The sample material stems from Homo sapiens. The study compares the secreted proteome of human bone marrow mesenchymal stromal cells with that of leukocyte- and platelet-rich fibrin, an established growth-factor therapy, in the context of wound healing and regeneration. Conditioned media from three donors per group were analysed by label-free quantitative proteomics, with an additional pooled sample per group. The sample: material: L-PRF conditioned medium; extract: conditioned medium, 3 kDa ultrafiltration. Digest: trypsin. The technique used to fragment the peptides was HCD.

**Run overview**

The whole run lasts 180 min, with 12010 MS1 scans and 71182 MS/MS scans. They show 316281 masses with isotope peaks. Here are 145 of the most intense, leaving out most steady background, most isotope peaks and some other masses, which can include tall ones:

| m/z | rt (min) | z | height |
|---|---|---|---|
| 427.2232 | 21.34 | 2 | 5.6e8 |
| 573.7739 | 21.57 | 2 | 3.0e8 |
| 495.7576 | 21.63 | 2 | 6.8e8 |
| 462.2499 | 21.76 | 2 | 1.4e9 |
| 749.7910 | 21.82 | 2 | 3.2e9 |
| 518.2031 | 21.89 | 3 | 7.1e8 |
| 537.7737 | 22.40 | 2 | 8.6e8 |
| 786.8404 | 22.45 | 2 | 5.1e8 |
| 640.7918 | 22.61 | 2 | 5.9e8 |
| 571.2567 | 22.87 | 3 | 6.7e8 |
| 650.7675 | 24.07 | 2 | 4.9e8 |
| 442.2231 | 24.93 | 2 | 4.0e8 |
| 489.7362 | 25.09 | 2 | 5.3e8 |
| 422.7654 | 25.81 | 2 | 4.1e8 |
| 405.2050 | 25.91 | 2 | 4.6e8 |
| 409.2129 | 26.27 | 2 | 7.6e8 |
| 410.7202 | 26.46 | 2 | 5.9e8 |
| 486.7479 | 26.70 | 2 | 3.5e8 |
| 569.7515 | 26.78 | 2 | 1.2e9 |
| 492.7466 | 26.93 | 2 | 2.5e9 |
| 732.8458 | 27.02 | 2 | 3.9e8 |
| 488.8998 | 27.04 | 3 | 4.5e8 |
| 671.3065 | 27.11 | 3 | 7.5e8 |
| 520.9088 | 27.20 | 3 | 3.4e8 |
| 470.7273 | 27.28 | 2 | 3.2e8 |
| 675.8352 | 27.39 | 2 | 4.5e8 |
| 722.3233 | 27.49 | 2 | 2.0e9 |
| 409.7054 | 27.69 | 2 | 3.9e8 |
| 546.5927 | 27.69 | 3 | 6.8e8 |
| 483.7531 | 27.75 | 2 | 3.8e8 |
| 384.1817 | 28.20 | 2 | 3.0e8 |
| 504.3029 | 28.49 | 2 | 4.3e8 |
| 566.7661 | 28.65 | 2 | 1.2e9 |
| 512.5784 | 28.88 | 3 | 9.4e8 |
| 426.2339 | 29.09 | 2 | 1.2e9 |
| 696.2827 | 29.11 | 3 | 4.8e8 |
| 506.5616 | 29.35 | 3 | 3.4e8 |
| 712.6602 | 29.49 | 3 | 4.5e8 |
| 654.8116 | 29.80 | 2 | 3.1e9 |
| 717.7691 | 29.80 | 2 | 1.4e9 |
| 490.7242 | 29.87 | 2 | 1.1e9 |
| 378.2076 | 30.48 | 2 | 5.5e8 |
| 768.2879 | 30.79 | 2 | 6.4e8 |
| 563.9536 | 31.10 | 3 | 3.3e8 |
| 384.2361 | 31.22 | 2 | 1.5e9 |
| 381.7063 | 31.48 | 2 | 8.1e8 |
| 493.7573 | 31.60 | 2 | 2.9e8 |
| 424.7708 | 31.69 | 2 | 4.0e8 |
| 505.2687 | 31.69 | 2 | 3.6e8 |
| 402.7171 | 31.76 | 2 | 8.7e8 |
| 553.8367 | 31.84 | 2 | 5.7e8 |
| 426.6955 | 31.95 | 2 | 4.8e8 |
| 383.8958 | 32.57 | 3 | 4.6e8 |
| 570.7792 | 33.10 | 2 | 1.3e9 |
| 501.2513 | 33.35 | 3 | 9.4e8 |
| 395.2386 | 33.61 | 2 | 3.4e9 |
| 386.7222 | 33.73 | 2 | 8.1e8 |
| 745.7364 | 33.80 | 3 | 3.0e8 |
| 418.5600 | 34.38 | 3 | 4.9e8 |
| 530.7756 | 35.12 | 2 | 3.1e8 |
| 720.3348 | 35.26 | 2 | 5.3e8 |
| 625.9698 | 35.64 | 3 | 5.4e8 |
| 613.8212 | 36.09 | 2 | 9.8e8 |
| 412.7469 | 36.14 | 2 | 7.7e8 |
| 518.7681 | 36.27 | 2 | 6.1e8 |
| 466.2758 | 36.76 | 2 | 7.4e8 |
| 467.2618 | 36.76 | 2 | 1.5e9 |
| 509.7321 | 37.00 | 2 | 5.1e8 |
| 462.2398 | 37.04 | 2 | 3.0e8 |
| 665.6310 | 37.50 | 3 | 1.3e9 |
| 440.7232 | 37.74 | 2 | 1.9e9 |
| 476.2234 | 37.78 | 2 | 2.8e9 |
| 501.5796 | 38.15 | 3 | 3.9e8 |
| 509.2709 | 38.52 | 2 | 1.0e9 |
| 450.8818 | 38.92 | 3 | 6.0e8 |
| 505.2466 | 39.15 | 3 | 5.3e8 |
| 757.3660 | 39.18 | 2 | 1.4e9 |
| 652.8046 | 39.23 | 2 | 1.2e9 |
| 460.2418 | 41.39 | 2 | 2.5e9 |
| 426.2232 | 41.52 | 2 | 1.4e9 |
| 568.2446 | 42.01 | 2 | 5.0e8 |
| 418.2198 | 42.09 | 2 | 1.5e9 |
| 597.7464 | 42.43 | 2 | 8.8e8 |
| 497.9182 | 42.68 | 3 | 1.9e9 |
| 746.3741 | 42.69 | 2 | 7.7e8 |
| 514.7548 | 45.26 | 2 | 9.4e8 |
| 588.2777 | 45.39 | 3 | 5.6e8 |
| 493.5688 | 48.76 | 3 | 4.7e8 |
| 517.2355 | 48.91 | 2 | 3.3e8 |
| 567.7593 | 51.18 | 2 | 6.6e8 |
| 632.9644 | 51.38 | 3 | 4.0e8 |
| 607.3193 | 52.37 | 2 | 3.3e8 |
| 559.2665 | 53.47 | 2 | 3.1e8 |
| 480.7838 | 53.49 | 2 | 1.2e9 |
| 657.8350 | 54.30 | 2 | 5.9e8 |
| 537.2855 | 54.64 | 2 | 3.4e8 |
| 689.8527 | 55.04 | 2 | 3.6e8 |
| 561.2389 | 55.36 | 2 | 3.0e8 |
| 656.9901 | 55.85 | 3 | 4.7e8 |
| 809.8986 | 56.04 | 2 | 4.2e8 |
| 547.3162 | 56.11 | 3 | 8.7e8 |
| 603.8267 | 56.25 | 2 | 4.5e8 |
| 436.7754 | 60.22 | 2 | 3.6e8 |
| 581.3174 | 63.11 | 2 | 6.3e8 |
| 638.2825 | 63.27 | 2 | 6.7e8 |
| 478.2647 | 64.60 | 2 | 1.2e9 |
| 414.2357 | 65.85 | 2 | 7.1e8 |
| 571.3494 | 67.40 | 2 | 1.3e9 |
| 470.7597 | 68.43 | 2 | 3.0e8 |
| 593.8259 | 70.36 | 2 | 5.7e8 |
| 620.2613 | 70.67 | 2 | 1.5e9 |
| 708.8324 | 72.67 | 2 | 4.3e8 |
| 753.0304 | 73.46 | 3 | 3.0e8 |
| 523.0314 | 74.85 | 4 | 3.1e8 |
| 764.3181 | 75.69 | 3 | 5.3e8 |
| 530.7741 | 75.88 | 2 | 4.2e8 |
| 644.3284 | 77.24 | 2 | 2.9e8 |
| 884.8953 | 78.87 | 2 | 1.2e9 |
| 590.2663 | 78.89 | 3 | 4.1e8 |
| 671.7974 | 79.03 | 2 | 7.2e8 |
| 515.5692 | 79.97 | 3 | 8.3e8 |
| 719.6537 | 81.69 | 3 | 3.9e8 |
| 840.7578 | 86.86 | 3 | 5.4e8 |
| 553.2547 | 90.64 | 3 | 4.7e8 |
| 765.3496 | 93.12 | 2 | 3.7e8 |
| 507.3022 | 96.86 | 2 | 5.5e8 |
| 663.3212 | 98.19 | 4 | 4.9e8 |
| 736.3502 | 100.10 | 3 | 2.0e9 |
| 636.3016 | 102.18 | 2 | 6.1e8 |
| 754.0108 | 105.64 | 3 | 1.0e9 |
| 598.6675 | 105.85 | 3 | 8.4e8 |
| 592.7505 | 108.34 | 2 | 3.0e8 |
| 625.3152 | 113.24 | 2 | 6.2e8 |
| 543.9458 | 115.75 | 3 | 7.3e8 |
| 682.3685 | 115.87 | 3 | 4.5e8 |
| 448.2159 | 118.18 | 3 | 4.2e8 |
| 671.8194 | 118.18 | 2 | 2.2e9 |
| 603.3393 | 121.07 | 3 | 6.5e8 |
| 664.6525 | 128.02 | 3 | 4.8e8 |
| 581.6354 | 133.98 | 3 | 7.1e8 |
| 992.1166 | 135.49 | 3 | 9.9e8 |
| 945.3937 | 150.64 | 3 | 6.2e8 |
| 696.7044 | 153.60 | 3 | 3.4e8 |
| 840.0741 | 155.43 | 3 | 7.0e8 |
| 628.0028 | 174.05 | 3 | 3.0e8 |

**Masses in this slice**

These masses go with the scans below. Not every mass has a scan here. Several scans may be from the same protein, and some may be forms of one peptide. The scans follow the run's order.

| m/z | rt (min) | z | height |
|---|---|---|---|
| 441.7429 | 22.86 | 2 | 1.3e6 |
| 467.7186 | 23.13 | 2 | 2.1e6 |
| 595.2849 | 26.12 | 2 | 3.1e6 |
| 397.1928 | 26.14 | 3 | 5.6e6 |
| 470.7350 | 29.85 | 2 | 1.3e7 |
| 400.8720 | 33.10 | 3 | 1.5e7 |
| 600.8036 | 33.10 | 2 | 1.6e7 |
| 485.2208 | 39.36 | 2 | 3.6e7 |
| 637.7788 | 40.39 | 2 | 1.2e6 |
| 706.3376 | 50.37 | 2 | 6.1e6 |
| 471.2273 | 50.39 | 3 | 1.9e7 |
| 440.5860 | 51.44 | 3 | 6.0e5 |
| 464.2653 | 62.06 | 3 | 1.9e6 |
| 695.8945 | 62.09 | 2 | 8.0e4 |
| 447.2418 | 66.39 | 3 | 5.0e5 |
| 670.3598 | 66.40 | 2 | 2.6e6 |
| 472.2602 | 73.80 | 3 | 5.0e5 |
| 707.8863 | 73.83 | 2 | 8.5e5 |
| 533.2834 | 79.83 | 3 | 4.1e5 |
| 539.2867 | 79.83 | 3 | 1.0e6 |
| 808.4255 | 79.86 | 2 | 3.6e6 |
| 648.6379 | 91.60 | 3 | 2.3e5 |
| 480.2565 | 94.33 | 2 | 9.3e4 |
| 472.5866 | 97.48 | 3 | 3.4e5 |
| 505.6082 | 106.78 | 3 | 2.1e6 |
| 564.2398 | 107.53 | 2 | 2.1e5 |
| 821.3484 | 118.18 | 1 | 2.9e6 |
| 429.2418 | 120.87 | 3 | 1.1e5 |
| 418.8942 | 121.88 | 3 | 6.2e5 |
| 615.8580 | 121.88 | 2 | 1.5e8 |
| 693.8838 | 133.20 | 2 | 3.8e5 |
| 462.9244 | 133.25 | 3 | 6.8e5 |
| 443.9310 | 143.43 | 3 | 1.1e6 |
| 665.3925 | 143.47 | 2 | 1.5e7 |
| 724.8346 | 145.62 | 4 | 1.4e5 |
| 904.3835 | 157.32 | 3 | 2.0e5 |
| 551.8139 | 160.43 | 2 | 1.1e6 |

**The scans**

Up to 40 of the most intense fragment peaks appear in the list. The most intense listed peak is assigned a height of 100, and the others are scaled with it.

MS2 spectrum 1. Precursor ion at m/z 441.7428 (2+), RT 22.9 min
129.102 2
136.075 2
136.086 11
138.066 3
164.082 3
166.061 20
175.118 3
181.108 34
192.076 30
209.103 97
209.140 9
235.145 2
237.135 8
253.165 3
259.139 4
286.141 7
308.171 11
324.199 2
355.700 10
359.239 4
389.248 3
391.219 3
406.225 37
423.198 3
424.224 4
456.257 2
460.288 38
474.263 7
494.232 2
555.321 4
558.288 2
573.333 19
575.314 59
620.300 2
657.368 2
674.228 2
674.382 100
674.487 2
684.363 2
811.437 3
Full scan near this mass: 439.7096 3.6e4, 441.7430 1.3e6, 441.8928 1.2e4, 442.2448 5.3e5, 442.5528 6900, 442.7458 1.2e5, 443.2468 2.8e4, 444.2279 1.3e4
Possible peptides:
- AHVDALRT - confident
From: Apolipoprotein A-I (APOA1, P02647)
Fragment matches:
181.108 a2
209.103 b2
209.140 internal-HV-CO
237.135 internal-HV
259.139 y2-NH3
286.141 internal-VDA
308.171 b3
389.248 y3
406.225 y7++
423.198 b4
456.257 internal-DALR
460.288 y4
494.232 b5
558.288 y5-NH3
575.314 y5
674.382 y6
811.437 y7

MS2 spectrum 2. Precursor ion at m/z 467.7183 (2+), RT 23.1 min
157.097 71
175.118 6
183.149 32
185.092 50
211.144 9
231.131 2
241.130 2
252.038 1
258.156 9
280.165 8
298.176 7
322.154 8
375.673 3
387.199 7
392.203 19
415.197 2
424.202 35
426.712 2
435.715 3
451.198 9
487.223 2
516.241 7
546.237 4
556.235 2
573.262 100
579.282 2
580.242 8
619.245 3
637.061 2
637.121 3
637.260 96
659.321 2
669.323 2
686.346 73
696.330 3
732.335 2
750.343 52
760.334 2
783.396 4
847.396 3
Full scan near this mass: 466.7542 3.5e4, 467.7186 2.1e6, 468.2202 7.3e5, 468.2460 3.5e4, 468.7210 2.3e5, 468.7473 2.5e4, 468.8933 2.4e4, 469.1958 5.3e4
Possible peptides:
- SPLGEEM[Oxidation]R - confident
From: Apolipoprotein A-I (APOA1, P02647)
Fragment matches:
157.097 a2
175.118 y1
183.149 internal-PL-CO
185.092 b2
211.144 internal-PL
258.156 y2-CH4SO
280.165 b3-H2O
298.176 b3
322.154 y2
375.673 y6++
387.199 y3-CH4SO
392.203 y7-CH4SO++
415.197 y7-H2O++
424.202 y7++
435.715 p-CH4SO++
451.198 y3
516.241 y4-CH4SO
573.262 y5-CH4SO
580.242 y4
619.245 y5-H2O
637.260 y5
686.346 y6-CH4SO
732.335 y6-H2O
750.343 y6
783.396 y7-CH4SO
847.396 y7

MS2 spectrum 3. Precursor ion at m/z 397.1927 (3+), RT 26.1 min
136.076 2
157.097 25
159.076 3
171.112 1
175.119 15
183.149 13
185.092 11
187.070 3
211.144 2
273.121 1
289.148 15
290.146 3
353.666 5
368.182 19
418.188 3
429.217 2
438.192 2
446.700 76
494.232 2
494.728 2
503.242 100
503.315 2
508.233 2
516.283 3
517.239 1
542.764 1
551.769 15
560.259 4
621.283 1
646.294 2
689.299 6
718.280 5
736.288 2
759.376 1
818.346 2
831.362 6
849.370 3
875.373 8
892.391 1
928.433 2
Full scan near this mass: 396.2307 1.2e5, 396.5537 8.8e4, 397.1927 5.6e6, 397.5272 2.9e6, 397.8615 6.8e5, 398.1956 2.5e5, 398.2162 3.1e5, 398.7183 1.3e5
Compared with scan 2, the neutral mass is about 255.13 Da heavier. The peaks in common include scan 2's b2 and y1. Moved by the same mass, divided by the ion's charge: that scan's y5 to 892.391 (y7 here), y6++ to 503.242 (y8++ here), y7++ to 551.769 (y9++ here).
Possible peptides:
- SPLGEEMRDR - confident
From: Apolipoprotein A-I (APOA1, P02647)
Fragment matches:
157.097 a2
159.076 internal-GE-CO
171.112 internal-LG
175.119 y1
183.149 internal-PL-CO
185.092 b2
187.070 internal-GE
211.144 internal-PL
273.121 y2-NH3
289.148 y4++
290.146 y2
353.666 y5++
368.182 y9+++
418.188 y6++
429.217 y3-NH3
438.192 y7-NH3++
446.700 y7++
494.232 y8-H2O++
494.728 y8-NH3++
503.242 y8++
508.233 b9++
542.764 y9-H2O++
551.769 y9++
560.259 y4-NH3
689.299 y5-NH3
818.346 y6-NH3
875.373 y7-NH3
892.391 y7

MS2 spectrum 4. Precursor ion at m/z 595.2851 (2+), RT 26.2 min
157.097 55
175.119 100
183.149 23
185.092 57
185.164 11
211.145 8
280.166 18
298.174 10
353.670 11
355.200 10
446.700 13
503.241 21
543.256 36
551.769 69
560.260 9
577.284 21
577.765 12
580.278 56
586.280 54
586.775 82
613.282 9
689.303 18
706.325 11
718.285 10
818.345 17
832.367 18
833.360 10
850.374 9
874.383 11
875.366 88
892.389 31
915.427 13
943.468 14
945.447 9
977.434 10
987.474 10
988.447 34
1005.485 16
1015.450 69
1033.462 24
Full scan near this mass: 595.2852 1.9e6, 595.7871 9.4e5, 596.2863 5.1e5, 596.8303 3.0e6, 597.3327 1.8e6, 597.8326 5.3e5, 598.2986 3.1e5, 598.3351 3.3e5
The same neutral mass as scan 3, in a different charge state and at about the same time. The peaks in common include that scan's b2, y1, y5++, y7, y7++, y8++ and y9++.
Possible peptides:
- SPLGEEMRDR - confident
From: Apolipoprotein A-I (APOA1, P02647)
Fragment matches:
157.097 a2
175.119 y1
183.149 internal-PL-CO
185.092 b2
211.145 internal-PL
280.166 b3-H2O
298.174 b3
353.670 y5++
355.200 b4
446.700 y7++
503.241 y8++
543.256 y9-NH3++
551.769 y9++
560.260 y4-NH3
577.284 y4
586.280 p-H2O++
586.775 p-NH3++
613.282 b6
689.303 y5-NH3
706.325 y5
818.345 y6-NH3
874.383 y7-H2O
875.366 y7-NH3
892.389 y7
987.474 y8-H2O
988.447 y8-NH3
1005.485 y8
1015.450 b9

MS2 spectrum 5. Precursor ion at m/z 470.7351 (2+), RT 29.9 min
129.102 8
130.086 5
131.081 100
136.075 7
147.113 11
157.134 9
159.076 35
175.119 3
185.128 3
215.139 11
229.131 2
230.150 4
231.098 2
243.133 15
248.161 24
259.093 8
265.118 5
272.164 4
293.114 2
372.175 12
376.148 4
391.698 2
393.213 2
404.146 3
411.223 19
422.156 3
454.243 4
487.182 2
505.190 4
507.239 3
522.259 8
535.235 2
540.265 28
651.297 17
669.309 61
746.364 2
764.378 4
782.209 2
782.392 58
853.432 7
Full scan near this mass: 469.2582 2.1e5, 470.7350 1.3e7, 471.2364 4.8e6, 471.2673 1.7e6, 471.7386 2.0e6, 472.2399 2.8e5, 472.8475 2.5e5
Possible peptides:
- SALEEYTK - confident
From: Apolipoprotein A-I (APOA1, P02647)
Fragment matches:
129.102 y1-H2O
130.086 y1-NH3
131.081 a2
136.075 Imm-Y
147.113 y1
157.134 internal-AL-CO
159.076 b2
185.128 internal-AL
215.139 internal-LE-CO
230.150 y2-H2O
231.098 internal-EE-CO
243.133 internal-LE
248.161 y2
259.093 internal-EE
265.118 internal-YT
293.114 internal-EY
372.175 internal-LEE
391.698 y6++
393.213 y3-H2O
404.146 internal-EEY-H2O
411.223 y3
422.156 internal-EEY
522.259 y4-H2O
540.265 y4
651.297 y5-H2O
669.309 y5
764.378 y6-H2O
782.392 y6
853.432 y7

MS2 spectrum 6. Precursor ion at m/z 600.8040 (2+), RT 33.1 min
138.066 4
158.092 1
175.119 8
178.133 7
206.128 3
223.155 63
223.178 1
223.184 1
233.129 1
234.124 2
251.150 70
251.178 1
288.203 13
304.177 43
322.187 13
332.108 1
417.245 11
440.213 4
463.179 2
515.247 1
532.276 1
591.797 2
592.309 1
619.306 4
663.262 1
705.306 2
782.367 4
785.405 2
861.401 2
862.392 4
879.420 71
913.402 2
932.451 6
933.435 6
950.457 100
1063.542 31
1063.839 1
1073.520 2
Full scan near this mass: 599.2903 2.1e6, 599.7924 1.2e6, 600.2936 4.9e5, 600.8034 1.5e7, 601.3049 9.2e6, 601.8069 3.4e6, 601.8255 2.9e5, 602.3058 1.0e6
Possible peptides:
- HLAPYSDELR - confident
From: Apolipoprotein A-I (APOA1, P02647)
Fragment matches:
158.092 y1-NH3
175.119 y1
223.155 a2
251.150 b2
288.203 y2
304.177 b3-H2O
322.187 b3
332.108 internal-SDE
417.245 y3
440.213 y7++
463.179 internal-PYSD
515.247 y4-NH3
532.276 y4
591.797 p-H2O++
619.306 y5
705.306 internal-PYSDEL
782.367 y6
861.401 y7-H2O
862.392 y7-NH3
879.420 y7
913.402 b8
932.451 y8-H2O
933.435 y8-NH3
950.457 y8
1063.542 y9

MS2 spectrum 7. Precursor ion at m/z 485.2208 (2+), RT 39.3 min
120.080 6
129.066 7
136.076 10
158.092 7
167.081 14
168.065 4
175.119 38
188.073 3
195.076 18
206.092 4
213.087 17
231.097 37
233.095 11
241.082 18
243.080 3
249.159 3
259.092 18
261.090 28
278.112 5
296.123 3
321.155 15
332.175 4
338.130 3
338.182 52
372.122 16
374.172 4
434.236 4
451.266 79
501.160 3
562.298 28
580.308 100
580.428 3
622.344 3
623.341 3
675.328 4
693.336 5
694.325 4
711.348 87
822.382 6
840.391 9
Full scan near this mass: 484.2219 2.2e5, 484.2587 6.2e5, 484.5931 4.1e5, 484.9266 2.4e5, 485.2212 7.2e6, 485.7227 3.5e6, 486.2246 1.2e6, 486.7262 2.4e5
Possible peptides:
- EEMELYR - confident
From: Apolipoprotein A-I (APOA1, P02647)
Fragment matches:
136.076 Imm-Y
158.092 y1-NH3
175.119 y1
231.097 a2
233.095 internal-EM-CO
241.082 b2-H2O
243.080 internal-EM-H2O
259.092 b2
261.090 internal-EM
321.155 y2-NH3
338.182 y2
372.122 b3-H2O
374.172 internal-MEL
434.236 y3-NH3
451.266 y3
501.160 b4-H2O
562.298 y4-H2O
580.308 y4
693.336 y5-H2O
694.325 y5-NH3
711.348 y5
822.382 y6-H2O
840.391 y6

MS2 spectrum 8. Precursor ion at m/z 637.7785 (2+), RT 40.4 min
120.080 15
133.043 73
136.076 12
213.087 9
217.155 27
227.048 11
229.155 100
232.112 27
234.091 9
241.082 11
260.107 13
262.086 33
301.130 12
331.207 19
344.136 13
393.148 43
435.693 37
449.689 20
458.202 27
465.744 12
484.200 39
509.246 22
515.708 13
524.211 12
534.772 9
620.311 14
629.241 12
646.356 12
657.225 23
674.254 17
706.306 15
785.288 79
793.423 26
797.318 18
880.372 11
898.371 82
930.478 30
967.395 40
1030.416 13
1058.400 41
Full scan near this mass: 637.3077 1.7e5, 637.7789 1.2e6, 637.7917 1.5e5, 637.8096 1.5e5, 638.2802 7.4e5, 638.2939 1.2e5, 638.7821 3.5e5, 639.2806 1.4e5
Possible peptides:
- TC[Carbamidomethyl]EEHQLC[Carbamidomethyl]VV - confident
From: Protein disulfide-isomerase A6 (PDIA6, Q15084)
Fragment matches:
133.043 Imm-C(cam)
217.155 y2
234.091 a2
262.086 b2
393.148 b6++
449.689 b7++
524.211 internal-EEHQ
657.225 b5
785.288 b6
898.371 b7
1058.400 b8

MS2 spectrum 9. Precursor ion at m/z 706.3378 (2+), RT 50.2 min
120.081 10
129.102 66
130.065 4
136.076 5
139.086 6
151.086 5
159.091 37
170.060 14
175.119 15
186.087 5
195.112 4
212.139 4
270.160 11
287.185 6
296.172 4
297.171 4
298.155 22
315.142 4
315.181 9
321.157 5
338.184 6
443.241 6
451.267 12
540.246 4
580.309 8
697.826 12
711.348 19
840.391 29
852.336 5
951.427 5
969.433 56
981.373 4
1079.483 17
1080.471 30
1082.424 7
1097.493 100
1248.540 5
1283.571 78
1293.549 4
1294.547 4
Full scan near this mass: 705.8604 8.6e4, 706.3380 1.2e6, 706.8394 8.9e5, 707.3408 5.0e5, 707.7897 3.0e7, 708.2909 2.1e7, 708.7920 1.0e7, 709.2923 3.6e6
Compared with scan 7, this peptide measures about 442.23 Da heavier. Shared peaks include that scan's y1, y2, y3, y4, y5 and y6.
Possible peptides:
- KWQEEMELYR - confident
From: Apolipoprotein A-I (APOA1, P02647)
Fragment matches:
136.076 Imm-Y
159.091 Imm-W
175.119 y1
287.185 a2
297.171 b2-H2O
298.155 b2-NH3
315.142 internal-WQ
315.181 b2
321.157 y2-NH3
338.184 y2
443.241 b3
451.267 y3
540.246 y8-H2O++
580.309 y4
697.826 p-NH3++
711.348 y5
840.391 y6
951.427 y7-H2O
969.433 y7
1079.483 y8-H2O
1080.471 y8-NH3
1097.493 y8
1283.571 y9

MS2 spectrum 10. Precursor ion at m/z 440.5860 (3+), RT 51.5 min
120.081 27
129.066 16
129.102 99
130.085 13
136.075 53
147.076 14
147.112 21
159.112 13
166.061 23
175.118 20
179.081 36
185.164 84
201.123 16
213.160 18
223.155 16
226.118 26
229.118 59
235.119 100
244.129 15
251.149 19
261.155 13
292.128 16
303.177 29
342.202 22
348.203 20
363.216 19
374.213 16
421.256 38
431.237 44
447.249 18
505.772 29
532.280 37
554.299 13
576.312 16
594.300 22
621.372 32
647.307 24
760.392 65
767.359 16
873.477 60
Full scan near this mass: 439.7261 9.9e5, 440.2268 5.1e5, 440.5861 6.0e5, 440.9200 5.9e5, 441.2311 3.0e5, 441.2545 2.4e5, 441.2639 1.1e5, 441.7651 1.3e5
Possible peptides:
- VLPHILDTGAAGR - confident
From: Protein disulfide-isomerase A6 (PDIA6, Q15084)
Fragment matches:
175.118 y1
185.164 a2
213.160 b2
303.177 y3
342.202 internal-ILD
348.203 internal-LPH
374.213 y4
431.237 y5
505.772 y10++
532.280 y6
554.299 y11++
576.312 internal-PHILD
647.307 y7
760.392 y8
873.477 y9

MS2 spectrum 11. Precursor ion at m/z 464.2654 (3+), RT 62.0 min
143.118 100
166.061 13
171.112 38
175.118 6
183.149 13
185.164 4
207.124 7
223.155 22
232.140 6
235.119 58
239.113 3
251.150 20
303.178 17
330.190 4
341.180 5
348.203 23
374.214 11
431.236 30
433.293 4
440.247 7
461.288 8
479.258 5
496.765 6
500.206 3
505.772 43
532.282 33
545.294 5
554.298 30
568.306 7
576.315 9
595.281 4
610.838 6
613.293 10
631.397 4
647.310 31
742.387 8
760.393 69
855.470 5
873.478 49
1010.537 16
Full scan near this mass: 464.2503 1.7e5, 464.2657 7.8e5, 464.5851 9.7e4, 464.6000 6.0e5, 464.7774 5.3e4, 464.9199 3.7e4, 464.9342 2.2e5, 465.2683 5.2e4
Against scan 10, the neutral mass is about 71.04 Da heavier. Shared peaks include scan 10's y4, y5, y6, y7, y8, y9, y10++ and y11++.
Possible peptides:
- AVLPHILDTGAAGR - confident
From: Protein disulfide-isomerase A6 (PDIA6, Q15084)
Fragment matches:
143.118 a2
171.112 b2
175.118 y1
207.124 internal-PH-CO
223.155 internal-HI-CO
232.140 y2
235.119 internal-PH
251.150 internal-HI
303.178 y3
348.203 internal-LPH
374.214 y4
431.236 y5
461.288 internal-LPHI
479.258 internal-HILD
496.765 y10-H2O++
505.772 y10++
532.282 y6
545.294 y11-H2O++
554.298 y11++
576.315 internal-PHILD
610.838 y12++
631.397 b6
647.310 y7
742.387 y8-H2O
760.393 y8
855.470 y9-H2O
873.478 y9
1010.537 y10

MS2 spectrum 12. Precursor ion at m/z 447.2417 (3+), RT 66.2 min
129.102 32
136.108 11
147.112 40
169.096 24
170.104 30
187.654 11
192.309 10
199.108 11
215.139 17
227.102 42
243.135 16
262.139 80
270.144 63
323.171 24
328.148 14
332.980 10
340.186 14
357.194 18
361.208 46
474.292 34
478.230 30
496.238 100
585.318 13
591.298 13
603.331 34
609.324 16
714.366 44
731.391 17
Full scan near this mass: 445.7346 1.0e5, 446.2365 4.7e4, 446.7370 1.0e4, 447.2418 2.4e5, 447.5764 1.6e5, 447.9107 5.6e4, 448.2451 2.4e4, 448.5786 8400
Possible peptides:
- PATPEIQEIVDK - confident
From: Cystatin-A (CSTA, P01040)
Fragment matches:
129.102 y1-H2O
147.112 y1
169.096 b2
199.108 internal-TP
215.139 internal-EI-CO
227.102 internal-PE
243.135 internal-EI
262.139 y2
270.144 b3
328.148 internal-TPE
340.186 internal-PEI
357.194 y6-H2O++
361.208 y3
474.292 y4
478.230 b5-H2O
496.238 b5
585.318 y5-H2O
603.331 y5
609.324 b6
714.366 y6-NH3
731.391 y6

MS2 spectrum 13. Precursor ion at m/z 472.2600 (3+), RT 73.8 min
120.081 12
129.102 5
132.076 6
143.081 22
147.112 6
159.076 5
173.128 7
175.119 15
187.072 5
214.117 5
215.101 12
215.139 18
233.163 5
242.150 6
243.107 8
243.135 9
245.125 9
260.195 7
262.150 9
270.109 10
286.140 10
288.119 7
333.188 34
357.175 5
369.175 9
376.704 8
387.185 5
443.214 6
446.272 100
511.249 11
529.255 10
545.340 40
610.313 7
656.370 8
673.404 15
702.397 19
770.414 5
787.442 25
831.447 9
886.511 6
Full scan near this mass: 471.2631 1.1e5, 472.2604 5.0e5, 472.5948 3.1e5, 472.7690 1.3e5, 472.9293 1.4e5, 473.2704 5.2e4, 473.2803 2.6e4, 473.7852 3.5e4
Possible peptides:
- AAVDATVNQVLASR - confident
From: Protein disulfide-isomerase A6 (PDIA6, Q15084)
Fragment matches:
143.081 b2
159.076 internal-AS
175.119 y1
187.072 internal-DA
214.117 internal-VN
215.101 internal-VD
242.150 b3
243.107 internal-NQ
245.125 y2-NH3
262.150 y2
270.109 internal-DAT-H2O
286.140 internal-AVD
288.119 internal-DAT
333.188 y3
357.175 b4
387.185 internal-VDAT
446.272 y4
511.249 b6-H2O
545.340 y5
610.313 b7-H2O
656.370 y6-NH3
673.404 y6
770.414 y7-NH3
787.442 y7
886.511 y8

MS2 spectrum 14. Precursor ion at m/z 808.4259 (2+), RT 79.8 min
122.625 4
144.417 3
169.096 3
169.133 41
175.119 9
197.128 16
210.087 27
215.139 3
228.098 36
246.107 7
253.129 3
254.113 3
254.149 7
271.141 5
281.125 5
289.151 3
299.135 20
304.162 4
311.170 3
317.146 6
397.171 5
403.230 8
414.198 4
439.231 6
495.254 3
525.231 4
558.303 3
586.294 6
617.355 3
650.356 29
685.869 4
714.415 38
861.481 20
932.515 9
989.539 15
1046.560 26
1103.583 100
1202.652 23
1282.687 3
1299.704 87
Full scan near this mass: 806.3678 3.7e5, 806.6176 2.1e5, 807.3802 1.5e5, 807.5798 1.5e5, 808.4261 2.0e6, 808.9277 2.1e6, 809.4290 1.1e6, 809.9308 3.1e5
Possible peptides:
- GSTAPVGGGAFPTIVER - confident
From: Protein disulfide-isomerase A6 (PDIA6, Q15084)
Fragment matches:
169.096 internal-AP
169.133 internal-PV-CO
175.119 y1
197.128 internal-PV
215.139 internal-TI
228.098 b3-H2O
246.107 b3
254.149 internal-PVG
271.141 internal-VGGG
289.151 a4
299.135 b4-H2O
304.162 y2
311.170 internal-PVGG
317.146 b4
403.230 y3
414.198 b5
439.231 internal-PVGGGA
495.254 b6-H2O
617.355 y5
650.356 y13++
685.869 y14++
714.415 y6
861.481 y7
932.515 y8
989.539 y9
1046.560 y10
1103.583 y11
1202.652 y12
1282.687 y13-NH3
1299.704 y13

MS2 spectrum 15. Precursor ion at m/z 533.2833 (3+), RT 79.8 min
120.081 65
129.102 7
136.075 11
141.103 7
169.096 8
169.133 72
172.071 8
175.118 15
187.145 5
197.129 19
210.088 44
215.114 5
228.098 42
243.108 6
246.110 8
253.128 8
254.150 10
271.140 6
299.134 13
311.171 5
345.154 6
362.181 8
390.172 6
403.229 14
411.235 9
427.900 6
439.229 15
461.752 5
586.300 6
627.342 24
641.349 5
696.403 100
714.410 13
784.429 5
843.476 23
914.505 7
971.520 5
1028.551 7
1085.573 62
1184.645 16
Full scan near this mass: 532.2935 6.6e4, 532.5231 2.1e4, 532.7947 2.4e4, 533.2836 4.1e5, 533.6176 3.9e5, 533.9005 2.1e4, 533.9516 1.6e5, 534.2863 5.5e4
Compared with scan 14, the neutral mass is about 18.01 Da lighter. The peaks in common include scan 14's b3, y1 and y3. Shifted by that mass: that scan's y6 to 696.403, y7 to 843.476, y8 to 914.505, y9 to 971.520, y10 to 1028.551.
Possible peptides:
- GSTAPVGGGAFPT[Dehydrated]IVER - probable
From: Protein disulfide-isomerase A6 (PDIA6, Q15084)
Fragment matches:
120.081 Imm-F
141.103 internal-AP-CO
169.096 internal-AP
169.133 internal-PV-CO
172.071 internal-GGG
175.118 y1
197.129 internal-PV
228.098 b3-H2O
243.108 internal-GGGA
246.110 b3
254.150 internal-PVG
271.140 internal-VGGG
299.134 b4-H2O
311.171 internal-PVGG
403.229 y3
439.229 internal-PVGGGA
641.349 y13++
696.403 y6
843.476 y7
914.505 y8
971.520 y9
1028.551 y10
1085.573 y11
1184.645 y12

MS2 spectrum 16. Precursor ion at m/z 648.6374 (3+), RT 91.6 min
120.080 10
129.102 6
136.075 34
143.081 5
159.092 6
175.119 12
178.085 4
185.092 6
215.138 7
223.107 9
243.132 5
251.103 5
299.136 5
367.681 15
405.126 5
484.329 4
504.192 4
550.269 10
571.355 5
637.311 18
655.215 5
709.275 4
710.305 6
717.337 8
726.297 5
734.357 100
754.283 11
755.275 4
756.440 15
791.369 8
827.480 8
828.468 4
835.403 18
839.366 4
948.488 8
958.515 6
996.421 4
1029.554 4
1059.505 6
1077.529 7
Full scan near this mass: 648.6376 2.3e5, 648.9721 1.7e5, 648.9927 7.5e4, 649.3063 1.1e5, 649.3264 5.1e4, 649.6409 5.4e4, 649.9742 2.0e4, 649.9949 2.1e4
Possible peptides:
- YSSSDDVIELTPSNFNR - confident
From: Protein disulfide-isomerase A6 (PDIA6, Q15084)
Fragment matches:
120.080 Imm-F
136.075 Imm-Y
175.119 y1
185.092 internal-PS
215.138 internal-LT
223.107 a2
243.132 internal-IE
251.103 b2
299.136 internal-PSN
367.681 y6++
405.126 internal-SSDD
550.269 y4
637.311 y5
655.215 b6
717.337 y6-NH3
726.297 a7
734.357 y6
754.283 b7
835.403 y7
948.488 y8
996.421 b9
1059.505 y9-H2O
1077.529 y9

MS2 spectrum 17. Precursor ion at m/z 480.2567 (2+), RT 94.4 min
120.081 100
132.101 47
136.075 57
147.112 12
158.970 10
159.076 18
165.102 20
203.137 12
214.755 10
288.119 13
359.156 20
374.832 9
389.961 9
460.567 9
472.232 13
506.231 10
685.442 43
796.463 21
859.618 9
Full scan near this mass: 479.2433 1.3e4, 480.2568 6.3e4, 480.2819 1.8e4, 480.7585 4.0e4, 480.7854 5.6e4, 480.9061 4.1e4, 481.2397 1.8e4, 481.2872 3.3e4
Possible peptides:
- TGEAIVDAAL - confident
From: Protein disulfide-isomerase A6 (PDIA6, Q15084)
Fragment matches:
132.101 y1
159.076 b2
203.137 y2
288.119 b3
359.156 b4
472.232 b5

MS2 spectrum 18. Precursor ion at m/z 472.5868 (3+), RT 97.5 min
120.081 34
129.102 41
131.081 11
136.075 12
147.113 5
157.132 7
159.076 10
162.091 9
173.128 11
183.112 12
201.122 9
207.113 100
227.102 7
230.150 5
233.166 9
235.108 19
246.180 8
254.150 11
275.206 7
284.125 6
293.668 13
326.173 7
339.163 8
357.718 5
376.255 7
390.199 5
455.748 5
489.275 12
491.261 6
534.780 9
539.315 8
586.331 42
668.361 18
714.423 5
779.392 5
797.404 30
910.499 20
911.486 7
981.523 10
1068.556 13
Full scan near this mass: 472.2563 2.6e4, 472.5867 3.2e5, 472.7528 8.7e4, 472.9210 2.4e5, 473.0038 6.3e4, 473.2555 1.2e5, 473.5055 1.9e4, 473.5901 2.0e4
Possible peptides:
- SFLSALEEYTKK - confident
From: Apolipoprotein A-I (APOA1, P02647)
Fragment matches:
120.081 Imm-F
129.102 y1-H2O
131.081 internal-SA-CO
136.075 Imm-Y
147.113 y1
159.076 internal-SA
173.128 internal-LS-CO
183.112 internal-LS-H2O
201.122 internal-LS
207.113 a2
230.150 internal-TK
235.108 b2
275.206 y2
326.173 y5-NH3++
376.255 y3
390.199 y6-H2O++
455.748 y7++
491.261 y8++
534.780 y9++
539.315 y4
668.361 y5
779.392 y6-H2O
797.404 y6
910.499 y7
981.523 y8
1068.556 y9

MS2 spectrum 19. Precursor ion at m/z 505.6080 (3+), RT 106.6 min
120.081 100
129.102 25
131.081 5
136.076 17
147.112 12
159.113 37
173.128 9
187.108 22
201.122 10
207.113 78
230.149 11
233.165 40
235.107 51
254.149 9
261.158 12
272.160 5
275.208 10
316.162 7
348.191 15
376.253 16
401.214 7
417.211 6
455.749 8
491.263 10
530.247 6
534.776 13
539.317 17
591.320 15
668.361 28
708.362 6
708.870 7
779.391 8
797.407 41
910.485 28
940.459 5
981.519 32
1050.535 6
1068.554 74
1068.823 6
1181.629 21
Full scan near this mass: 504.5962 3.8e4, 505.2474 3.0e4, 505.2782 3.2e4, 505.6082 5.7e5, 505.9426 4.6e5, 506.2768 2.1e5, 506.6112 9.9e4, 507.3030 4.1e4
Compared with scan 18, the neutral mass is about 99.06 Da heavier. Shared peaks include scan 18's y5, y6, y7, y7++, y8, y8++, y9 and y9++.
Possible peptides:
- VSFLSALEEYTKK - confident
From: Apolipoprotein A-I (APOA1, P02647)
Fragment matches:
120.081 Imm-F
129.102 y1-H2O
136.076 Imm-Y
147.112 y1
159.113 a2
173.128 internal-LS-CO
187.108 b2
201.122 internal-LS
207.113 internal-SF-CO
230.149 internal-TK
235.107 internal-SF
254.149 internal-LSA-H2O
261.158 y4-H2O++
272.160 internal-LSA
275.208 y2
316.162 b3-H2O
348.191 internal-SFL
376.253 y3
455.749 y7++
491.263 y8++
534.776 y9++
539.317 y4
591.320 y10++
668.361 y5
708.362 y12++
779.391 y6-H2O
797.407 y6
910.485 y7
981.519 y8
1050.535 y9-H2O
1068.554 y9
1181.629 y10

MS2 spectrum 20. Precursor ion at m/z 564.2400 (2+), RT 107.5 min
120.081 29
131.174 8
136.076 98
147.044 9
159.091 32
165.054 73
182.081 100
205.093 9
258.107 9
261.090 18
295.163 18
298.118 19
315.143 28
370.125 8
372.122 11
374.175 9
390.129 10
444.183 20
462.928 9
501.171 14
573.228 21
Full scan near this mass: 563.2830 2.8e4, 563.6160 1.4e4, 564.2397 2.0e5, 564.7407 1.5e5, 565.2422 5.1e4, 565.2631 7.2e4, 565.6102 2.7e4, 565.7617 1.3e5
Possible peptides:
- WQEEMELY - confident
From: Apolipoprotein A-I (APOA1, P02647)
Fragment matches:
136.076 Imm-Y
159.091 Imm-W
182.081 y1
258.107 internal-QE
261.090 internal-EM
295.163 y2
298.118 b2-NH3
315.143 b2
372.122 internal-EEM-H2O
374.175 internal-MEL
390.129 internal-EEM
444.183 b3
573.228 b4

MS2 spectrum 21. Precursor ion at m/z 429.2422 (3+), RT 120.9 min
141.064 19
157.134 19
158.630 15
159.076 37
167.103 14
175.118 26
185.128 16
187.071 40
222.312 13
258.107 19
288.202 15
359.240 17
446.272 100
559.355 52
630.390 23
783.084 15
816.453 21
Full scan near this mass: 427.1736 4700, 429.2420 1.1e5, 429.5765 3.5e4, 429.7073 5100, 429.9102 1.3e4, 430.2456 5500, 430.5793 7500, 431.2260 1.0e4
Possible peptides:
- GEAIVDAALSALR - confident
From: Protein disulfide-isomerase A6 (PDIA6, Q15084)
Fragment matches:
157.134 internal-AI-CO
159.076 a2
175.118 y1
185.128 internal-AI
187.071 b2
258.107 b3
288.202 y2
359.240 y3
446.272 y4
559.355 y5
630.390 y6
816.453 y8

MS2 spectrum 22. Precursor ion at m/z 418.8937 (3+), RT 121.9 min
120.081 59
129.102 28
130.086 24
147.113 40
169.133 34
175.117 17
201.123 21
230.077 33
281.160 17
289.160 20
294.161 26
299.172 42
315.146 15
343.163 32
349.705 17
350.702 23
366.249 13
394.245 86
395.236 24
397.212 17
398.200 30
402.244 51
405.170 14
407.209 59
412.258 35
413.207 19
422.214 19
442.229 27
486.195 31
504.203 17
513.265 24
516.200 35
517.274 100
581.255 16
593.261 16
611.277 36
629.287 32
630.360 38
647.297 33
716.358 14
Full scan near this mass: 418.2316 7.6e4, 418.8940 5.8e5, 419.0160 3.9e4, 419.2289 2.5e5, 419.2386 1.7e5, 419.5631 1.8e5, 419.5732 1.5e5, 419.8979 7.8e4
Possible peptides:
- QGLLPVLESFK + an aluminium ion in place of three protons (+23.958 Da) (site open) - possible
From: Apolipoprotein A-I (APOA1, P02647), if the peptide is right
Fragment matches:
120.081 Imm-F
129.102 y1-H2O
130.086 y1-NH3
147.113 y1
281.160 b3-H2O
299.172 b3
315.146 y5-H2O++
394.245 b4-H2O
395.236 b4-NH3
412.258 b4
413.207 y7-H2O++
422.214 y7++
516.200 y4-H2O
629.287 y5-H2O
647.297 y5

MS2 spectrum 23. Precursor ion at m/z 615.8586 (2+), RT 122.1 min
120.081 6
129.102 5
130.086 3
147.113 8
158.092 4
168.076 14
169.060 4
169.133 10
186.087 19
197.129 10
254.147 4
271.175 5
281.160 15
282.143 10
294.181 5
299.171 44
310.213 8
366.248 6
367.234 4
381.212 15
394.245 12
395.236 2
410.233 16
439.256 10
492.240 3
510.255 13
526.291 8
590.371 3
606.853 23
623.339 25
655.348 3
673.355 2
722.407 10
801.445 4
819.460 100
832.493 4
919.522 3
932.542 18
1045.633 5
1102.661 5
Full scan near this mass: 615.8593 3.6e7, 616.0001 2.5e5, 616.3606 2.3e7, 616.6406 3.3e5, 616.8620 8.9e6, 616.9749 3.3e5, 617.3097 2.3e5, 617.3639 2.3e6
Possible peptides:
- QGLLPVLESFK - confident
From: Apolipoprotein A-I (APOA1, P02647)
Fragment matches:
120.081 Imm-F
129.102 y1-H2O
130.086 y1-NH3
147.113 y1
158.092 a2
168.076 b2-H2O
169.060 b2-NH3
169.133 internal-PV-CO
186.087 b2
197.129 internal-PV
271.175 a3
281.160 b3-H2O
282.143 b3-NH3
294.181 y2
299.171 b3
310.213 internal-LPV
381.212 y3
394.245 b4-H2O
410.233 y7++
439.256 internal-PVLE
492.240 y4-H2O
510.255 y4
590.371 b6-H2O
606.853 p-H2O++
623.339 y5
673.355 internal-PVLESF
722.407 y6
801.445 y7-H2O
819.460 y7
832.493 b8-H2O
919.522 b9-H2O
932.542 y8
1045.633 y9

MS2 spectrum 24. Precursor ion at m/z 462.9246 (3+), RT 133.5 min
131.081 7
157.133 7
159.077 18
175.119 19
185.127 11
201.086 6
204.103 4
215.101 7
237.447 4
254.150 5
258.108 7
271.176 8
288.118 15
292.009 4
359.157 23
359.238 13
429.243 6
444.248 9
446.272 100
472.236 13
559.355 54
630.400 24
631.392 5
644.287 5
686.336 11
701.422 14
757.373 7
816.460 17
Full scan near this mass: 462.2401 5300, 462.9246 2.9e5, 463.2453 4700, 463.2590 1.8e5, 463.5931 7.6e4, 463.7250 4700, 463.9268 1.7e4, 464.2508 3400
Compared with scan 21, the neutral mass is about 101.05 Da heavier. Shared peaks include scan 21's y1, y3, y4, y5, y6 and y8. Shifted by that mass: that scan's b2 to 288.118 (b3 here), b3 to 359.157 (b4 here).
Possible peptides:
- TGEAIVDAALSALR - confident
From: Protein disulfide-isomerase A6 (PDIA6, Q15084)
Fragment matches:
131.081 a2
157.133 internal-AI-CO
159.077 b2
175.119 y1
185.127 internal-AI
201.086 internal-EA
215.101 internal-VD
258.108 internal-GEA
271.176 y2-NH3
288.118 b3
359.157 b4
359.238 y3
429.243 y4-NH3
444.248 a5
446.272 y4
472.236 b5
559.355 y5
630.400 y6
686.336 b7
701.422 y7
757.373 b8
816.460 y8

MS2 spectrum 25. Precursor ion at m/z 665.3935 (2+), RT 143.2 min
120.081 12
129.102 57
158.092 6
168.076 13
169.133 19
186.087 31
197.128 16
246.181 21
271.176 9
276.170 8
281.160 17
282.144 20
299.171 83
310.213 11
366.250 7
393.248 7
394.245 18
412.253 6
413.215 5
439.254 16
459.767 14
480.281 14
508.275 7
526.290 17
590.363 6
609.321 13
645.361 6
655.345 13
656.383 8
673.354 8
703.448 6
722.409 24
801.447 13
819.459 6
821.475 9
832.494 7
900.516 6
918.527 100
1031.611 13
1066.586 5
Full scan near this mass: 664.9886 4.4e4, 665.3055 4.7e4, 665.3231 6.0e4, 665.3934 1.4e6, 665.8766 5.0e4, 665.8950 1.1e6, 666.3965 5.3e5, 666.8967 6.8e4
Relative to scan 23, the neutral mass is about 99.07 Da heavier. Shared peaks include that scan's b2 and b3. Moved by the same mass: scan 23's y1 to 246.181 (y2 here), y2 to 393.248 (y3 here), y3 to 480.281 (y4 here), y4 to 609.321 (y5 here), y5 to 722.409 (y6 here).
Possible peptides:
- QGLLPVLESFKV - confident
From: Apolipoprotein A-I (APOA1, P02647)
Fragment matches:
120.081 Imm-F
158.092 a2
168.076 b2-H2O
169.133 internal-PV-CO
186.087 b2
197.128 internal-PV
246.181 y2
271.176 a3
276.170 internal-FK
281.160 b3-H2O
282.144 b3-NH3
299.171 b3
310.213 internal-LPV
393.248 y3
394.245 b4-H2O
412.253 b4
439.254 internal-PVLE
459.767 y8++
480.281 y4
590.363 b6-H2O
609.321 y5
656.383 p-H2O++
673.354 internal-PVLESF
703.448 b7-H2O
722.409 y6
821.475 y7
832.494 b8-H2O
900.516 y8-H2O
918.527 y8
1031.611 y9
1066.586 b10-H2O

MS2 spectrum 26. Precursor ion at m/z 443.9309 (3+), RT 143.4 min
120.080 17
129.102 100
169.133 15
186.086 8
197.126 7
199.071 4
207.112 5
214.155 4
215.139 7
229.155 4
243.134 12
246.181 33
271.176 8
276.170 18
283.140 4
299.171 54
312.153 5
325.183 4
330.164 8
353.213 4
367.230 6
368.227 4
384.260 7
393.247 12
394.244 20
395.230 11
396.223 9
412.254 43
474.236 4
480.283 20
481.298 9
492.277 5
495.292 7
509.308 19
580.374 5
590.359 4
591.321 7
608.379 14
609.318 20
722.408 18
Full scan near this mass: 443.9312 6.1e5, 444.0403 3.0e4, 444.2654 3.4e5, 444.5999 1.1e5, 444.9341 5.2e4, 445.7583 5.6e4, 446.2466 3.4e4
The same neutral mass as scan 25, in a different charge state and at about the same time. The peaks in common include scan 25's b2, b3, b4, y2, y3, y4, y5 and y6.
Possible peptides:
- QGLLPVLESFKV - confident
From: Apolipoprotein A-I (APOA1, P02647)
Fragment matches:
120.080 Imm-F
186.086 b2
197.126 y3++
215.139 internal-LE-CO
229.155 y2-NH3
243.134 internal-LE
246.181 y2
271.176 a3
276.170 internal-FK
299.171 b3
312.153 internal-LES-H2O
330.164 internal-LES
384.260 a4
393.247 y3
394.244 b4-H2O
395.230 b4-NH3
412.254 b4
480.283 y4
492.277 b5-NH3
509.308 b5
590.359 b6-H2O
591.321 y5-H2O
608.379 b6
609.318 y5
722.408 y6

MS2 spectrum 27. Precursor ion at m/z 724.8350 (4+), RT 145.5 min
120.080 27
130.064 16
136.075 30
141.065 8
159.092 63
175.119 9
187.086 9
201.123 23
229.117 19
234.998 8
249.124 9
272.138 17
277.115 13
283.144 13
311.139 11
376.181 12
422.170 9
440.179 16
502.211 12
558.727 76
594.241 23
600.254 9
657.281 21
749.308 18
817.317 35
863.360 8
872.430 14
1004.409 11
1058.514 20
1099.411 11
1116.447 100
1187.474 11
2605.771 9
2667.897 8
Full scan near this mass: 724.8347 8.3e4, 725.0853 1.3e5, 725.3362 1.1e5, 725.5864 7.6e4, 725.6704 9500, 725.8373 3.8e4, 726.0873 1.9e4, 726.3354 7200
Possible peptides:
- EVIQSDSLWLVEFYAPW[Oxidation]C[Carbamidomethyl]GHC[Carbamidomethyl]QR - possible
- EVIQSDSLWLVEFYAP[Oxidation]WC[Carbamidomethyl]GHC[Carbamidomethyl]QR - unlikely
From: Protein disulfide-isomerase A6 (PDIA6, Q15084), if the peptide is right
Fragment matches (best match):
120.080 Imm-F
136.075 Imm-Y
159.092 Imm-W
175.119 y1
201.123 a2
229.117 b2
249.124 internal-EF-CO
277.115 internal-EF
283.144 internal-FY-CO
311.139 internal-FY
422.170 internal-EFY-H2O
440.179 internal-EFY
558.727 y8++
594.241 y9++
600.254 y4
657.281 y5
749.308 y11++
817.317 y6
863.360 y13++
872.430 b8
1058.514 b9
1099.411 y8-NH3
1116.447 y8
1187.474 y9

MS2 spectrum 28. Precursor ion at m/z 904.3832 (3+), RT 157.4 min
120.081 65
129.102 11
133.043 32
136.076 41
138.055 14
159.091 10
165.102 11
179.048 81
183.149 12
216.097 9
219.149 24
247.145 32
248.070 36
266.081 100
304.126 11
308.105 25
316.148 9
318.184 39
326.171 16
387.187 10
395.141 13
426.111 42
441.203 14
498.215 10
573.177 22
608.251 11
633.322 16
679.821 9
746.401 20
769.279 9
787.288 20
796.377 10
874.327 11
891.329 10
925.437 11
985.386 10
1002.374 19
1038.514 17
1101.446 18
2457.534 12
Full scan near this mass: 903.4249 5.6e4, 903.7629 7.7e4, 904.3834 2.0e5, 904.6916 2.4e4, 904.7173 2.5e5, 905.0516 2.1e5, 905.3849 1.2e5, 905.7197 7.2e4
Possible peptides:
- FVAISDLYEPIDDGC[Carbamidomethyl]ESQVFC[Carbamidomethyl]SC[Carbamidomethyl] - probable
From: Rab GDP dissociation inhibitor alpha (GDI1, P31150)
Fragment matches:
120.081 Imm-F
133.043 Imm-C(cam)
136.076 Imm-Y
179.048 y1
216.097 internal-SQ
219.149 a2
247.145 b2
248.070 y2-H2O
266.081 y2
308.105 internal-FC[Carbamidomethyl]
316.148 internal-ISD
318.184 b3
326.171 internal-PID
387.187 internal-AISD
395.141 internal-FC[Carbamidomethyl]S
426.111 y3
573.177 y4
633.322 b6
746.401 b7
1038.514 b9

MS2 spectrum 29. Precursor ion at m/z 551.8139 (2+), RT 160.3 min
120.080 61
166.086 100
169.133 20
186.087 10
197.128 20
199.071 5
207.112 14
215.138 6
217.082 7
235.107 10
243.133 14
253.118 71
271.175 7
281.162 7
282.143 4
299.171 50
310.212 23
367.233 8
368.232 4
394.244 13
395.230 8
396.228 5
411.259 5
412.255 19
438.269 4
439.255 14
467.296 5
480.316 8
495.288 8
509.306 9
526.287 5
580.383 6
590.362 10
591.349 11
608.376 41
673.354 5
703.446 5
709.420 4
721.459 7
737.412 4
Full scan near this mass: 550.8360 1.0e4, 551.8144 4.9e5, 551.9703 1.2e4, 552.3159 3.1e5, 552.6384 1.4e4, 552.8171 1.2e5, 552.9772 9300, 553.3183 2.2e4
Compared with scan 23, this peptide measures about 128.09 Da lighter. Shared peaks include scan 23's b2 and b3. Shifted by that mass: that scan's y2 to 166.086 (y1 here), y3 to 253.118 (y2 here).
Possible peptides:
- QGLLPVLESF - probable
From: Apolipoprotein A-I (APOA1, P02647)
Fragment matches:
120.080 Imm-F
166.086 y1
169.133 internal-PV-CO
186.087 b2
197.128 internal-PV
199.071 internal-ES-H2O
215.138 internal-LE-CO
217.082 internal-ES
235.107 y2-H2O
243.133 internal-LE
253.118 y2
271.175 a3
281.162 b3-H2O
282.143 b3-NH3
299.171 b3
310.212 internal-LPV
394.244 b4-H2O
395.230 b4-NH3
412.255 b4
439.255 internal-PVLE
509.306 b5
526.287 internal-PVLES
580.383 a6
590.362 b6-H2O
591.349 b6-NH3
608.376 b6
673.354 y6-H2O
703.446 b7-H2O
721.459 b7

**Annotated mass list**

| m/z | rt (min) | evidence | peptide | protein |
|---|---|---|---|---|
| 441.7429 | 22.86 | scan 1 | AHVDALRT | APOA1 |
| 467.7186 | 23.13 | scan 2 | SPLGEEM[Oxidation]R | APOA1 |
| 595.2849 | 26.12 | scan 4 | SPLGEEMRDR | APOA1 |
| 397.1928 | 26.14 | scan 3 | SPLGEEMRDR | APOA1 |
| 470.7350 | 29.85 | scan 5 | SALEEYTK | APOA1 |
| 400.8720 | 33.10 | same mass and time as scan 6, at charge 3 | HLAPYSDELR | APOA1 |
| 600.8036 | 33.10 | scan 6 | HLAPYSDELR | APOA1 |
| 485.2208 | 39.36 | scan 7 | EEMELYR | APOA1 |
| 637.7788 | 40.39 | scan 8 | TC[Carbamidomethyl]EEHQLC[Carbamidomethyl]VV | PDIA6 |
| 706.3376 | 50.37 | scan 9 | KWQEEMELYR | APOA1 |
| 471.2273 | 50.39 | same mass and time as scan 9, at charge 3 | KWQEEMELYR | APOA1 |
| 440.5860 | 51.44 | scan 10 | VLPHILDTGAAGR | PDIA6 |
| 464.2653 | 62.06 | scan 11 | AVLPHILDTGAAGR | PDIA6 |
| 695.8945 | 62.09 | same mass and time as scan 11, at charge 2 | AVLPHILDTGAAGR | PDIA6 |
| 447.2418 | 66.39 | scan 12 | PATPEIQEIVDK | CSTA |
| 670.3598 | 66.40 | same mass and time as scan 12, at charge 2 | PATPEIQEIVDK | CSTA |
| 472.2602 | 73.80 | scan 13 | AAVDATVNQVLASR | PDIA6 |
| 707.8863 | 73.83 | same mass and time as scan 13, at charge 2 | AAVDATVNQVLASR | PDIA6 |
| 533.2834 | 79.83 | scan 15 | GSTAPVGGGAFPT[Dehydrated]IVER | PDIA6 |
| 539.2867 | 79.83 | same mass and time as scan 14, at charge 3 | GSTAPVGGGAFPTIVER | PDIA6 |
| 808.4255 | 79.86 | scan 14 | GSTAPVGGGAFPTIVER | PDIA6 |
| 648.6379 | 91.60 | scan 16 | YSSSDDVIELTPSNFNR | PDIA6 |
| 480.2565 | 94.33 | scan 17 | TGEAIVDAAL | PDIA6 |
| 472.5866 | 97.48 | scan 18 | SFLSALEEYTKK | APOA1 |
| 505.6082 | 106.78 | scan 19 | VSFLSALEEYTKK | APOA1 |
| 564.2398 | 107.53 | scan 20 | WQEEMELY | APOA1 |
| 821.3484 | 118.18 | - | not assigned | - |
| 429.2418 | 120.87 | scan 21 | GEAIVDAALSALR | PDIA6 |
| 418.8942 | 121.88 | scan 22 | QGLLPVLESFK plus an aluminium ion in place of three protons (+23.958 Da), site not determined (only a guess) | APOA1, if the peptide is right |
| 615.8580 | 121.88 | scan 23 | QGLLPVLESFK | APOA1 |
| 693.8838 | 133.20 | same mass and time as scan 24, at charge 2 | TGEAIVDAALSALR | PDIA6 |
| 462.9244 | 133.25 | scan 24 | TGEAIVDAALSALR | PDIA6 |
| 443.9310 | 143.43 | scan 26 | QGLLPVLESFKV | APOA1 |
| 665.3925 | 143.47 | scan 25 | QGLLPVLESFKV | APOA1 |
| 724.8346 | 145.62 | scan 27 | EVIQSDSLWLVEFYAPW[Oxidation]C[Carbamidomethyl]GHC[Carbamidomethyl]QR (only a guess) | PDIA6, if the peptide is right |
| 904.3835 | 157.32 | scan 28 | FVAISDLYEPIDDGC[Carbamidomethyl]ESQVFC[Carbamidomethyl]SC[Carbamidomethyl] | GDI1 |
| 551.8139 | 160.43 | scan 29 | QGLLPVLESF | APOA1 |

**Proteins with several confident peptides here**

- Scans 1, 2, 3, 4, 5, 6, 7, 9, 18, 19, 20, 23, 25, 26 and 29: 13 peptides of Apolipoprotein A-I (APOA1, P02647). These scans cover residues 131-140, 166-175, 178-195 and 240-263 of its 267 residues. Scan 22 may belong here too.
- Scans 8, 10, 11, 13, 14, 15, 16, 17, 21 and 24: 9 peptides of Protein disulfide-isomerase A6 (PDIA6, Q15084). These scans cover residues 21-37, 119-132, 218-231, 290-313 and 393-409 of its 440 residues. Scan 27 may belong here too.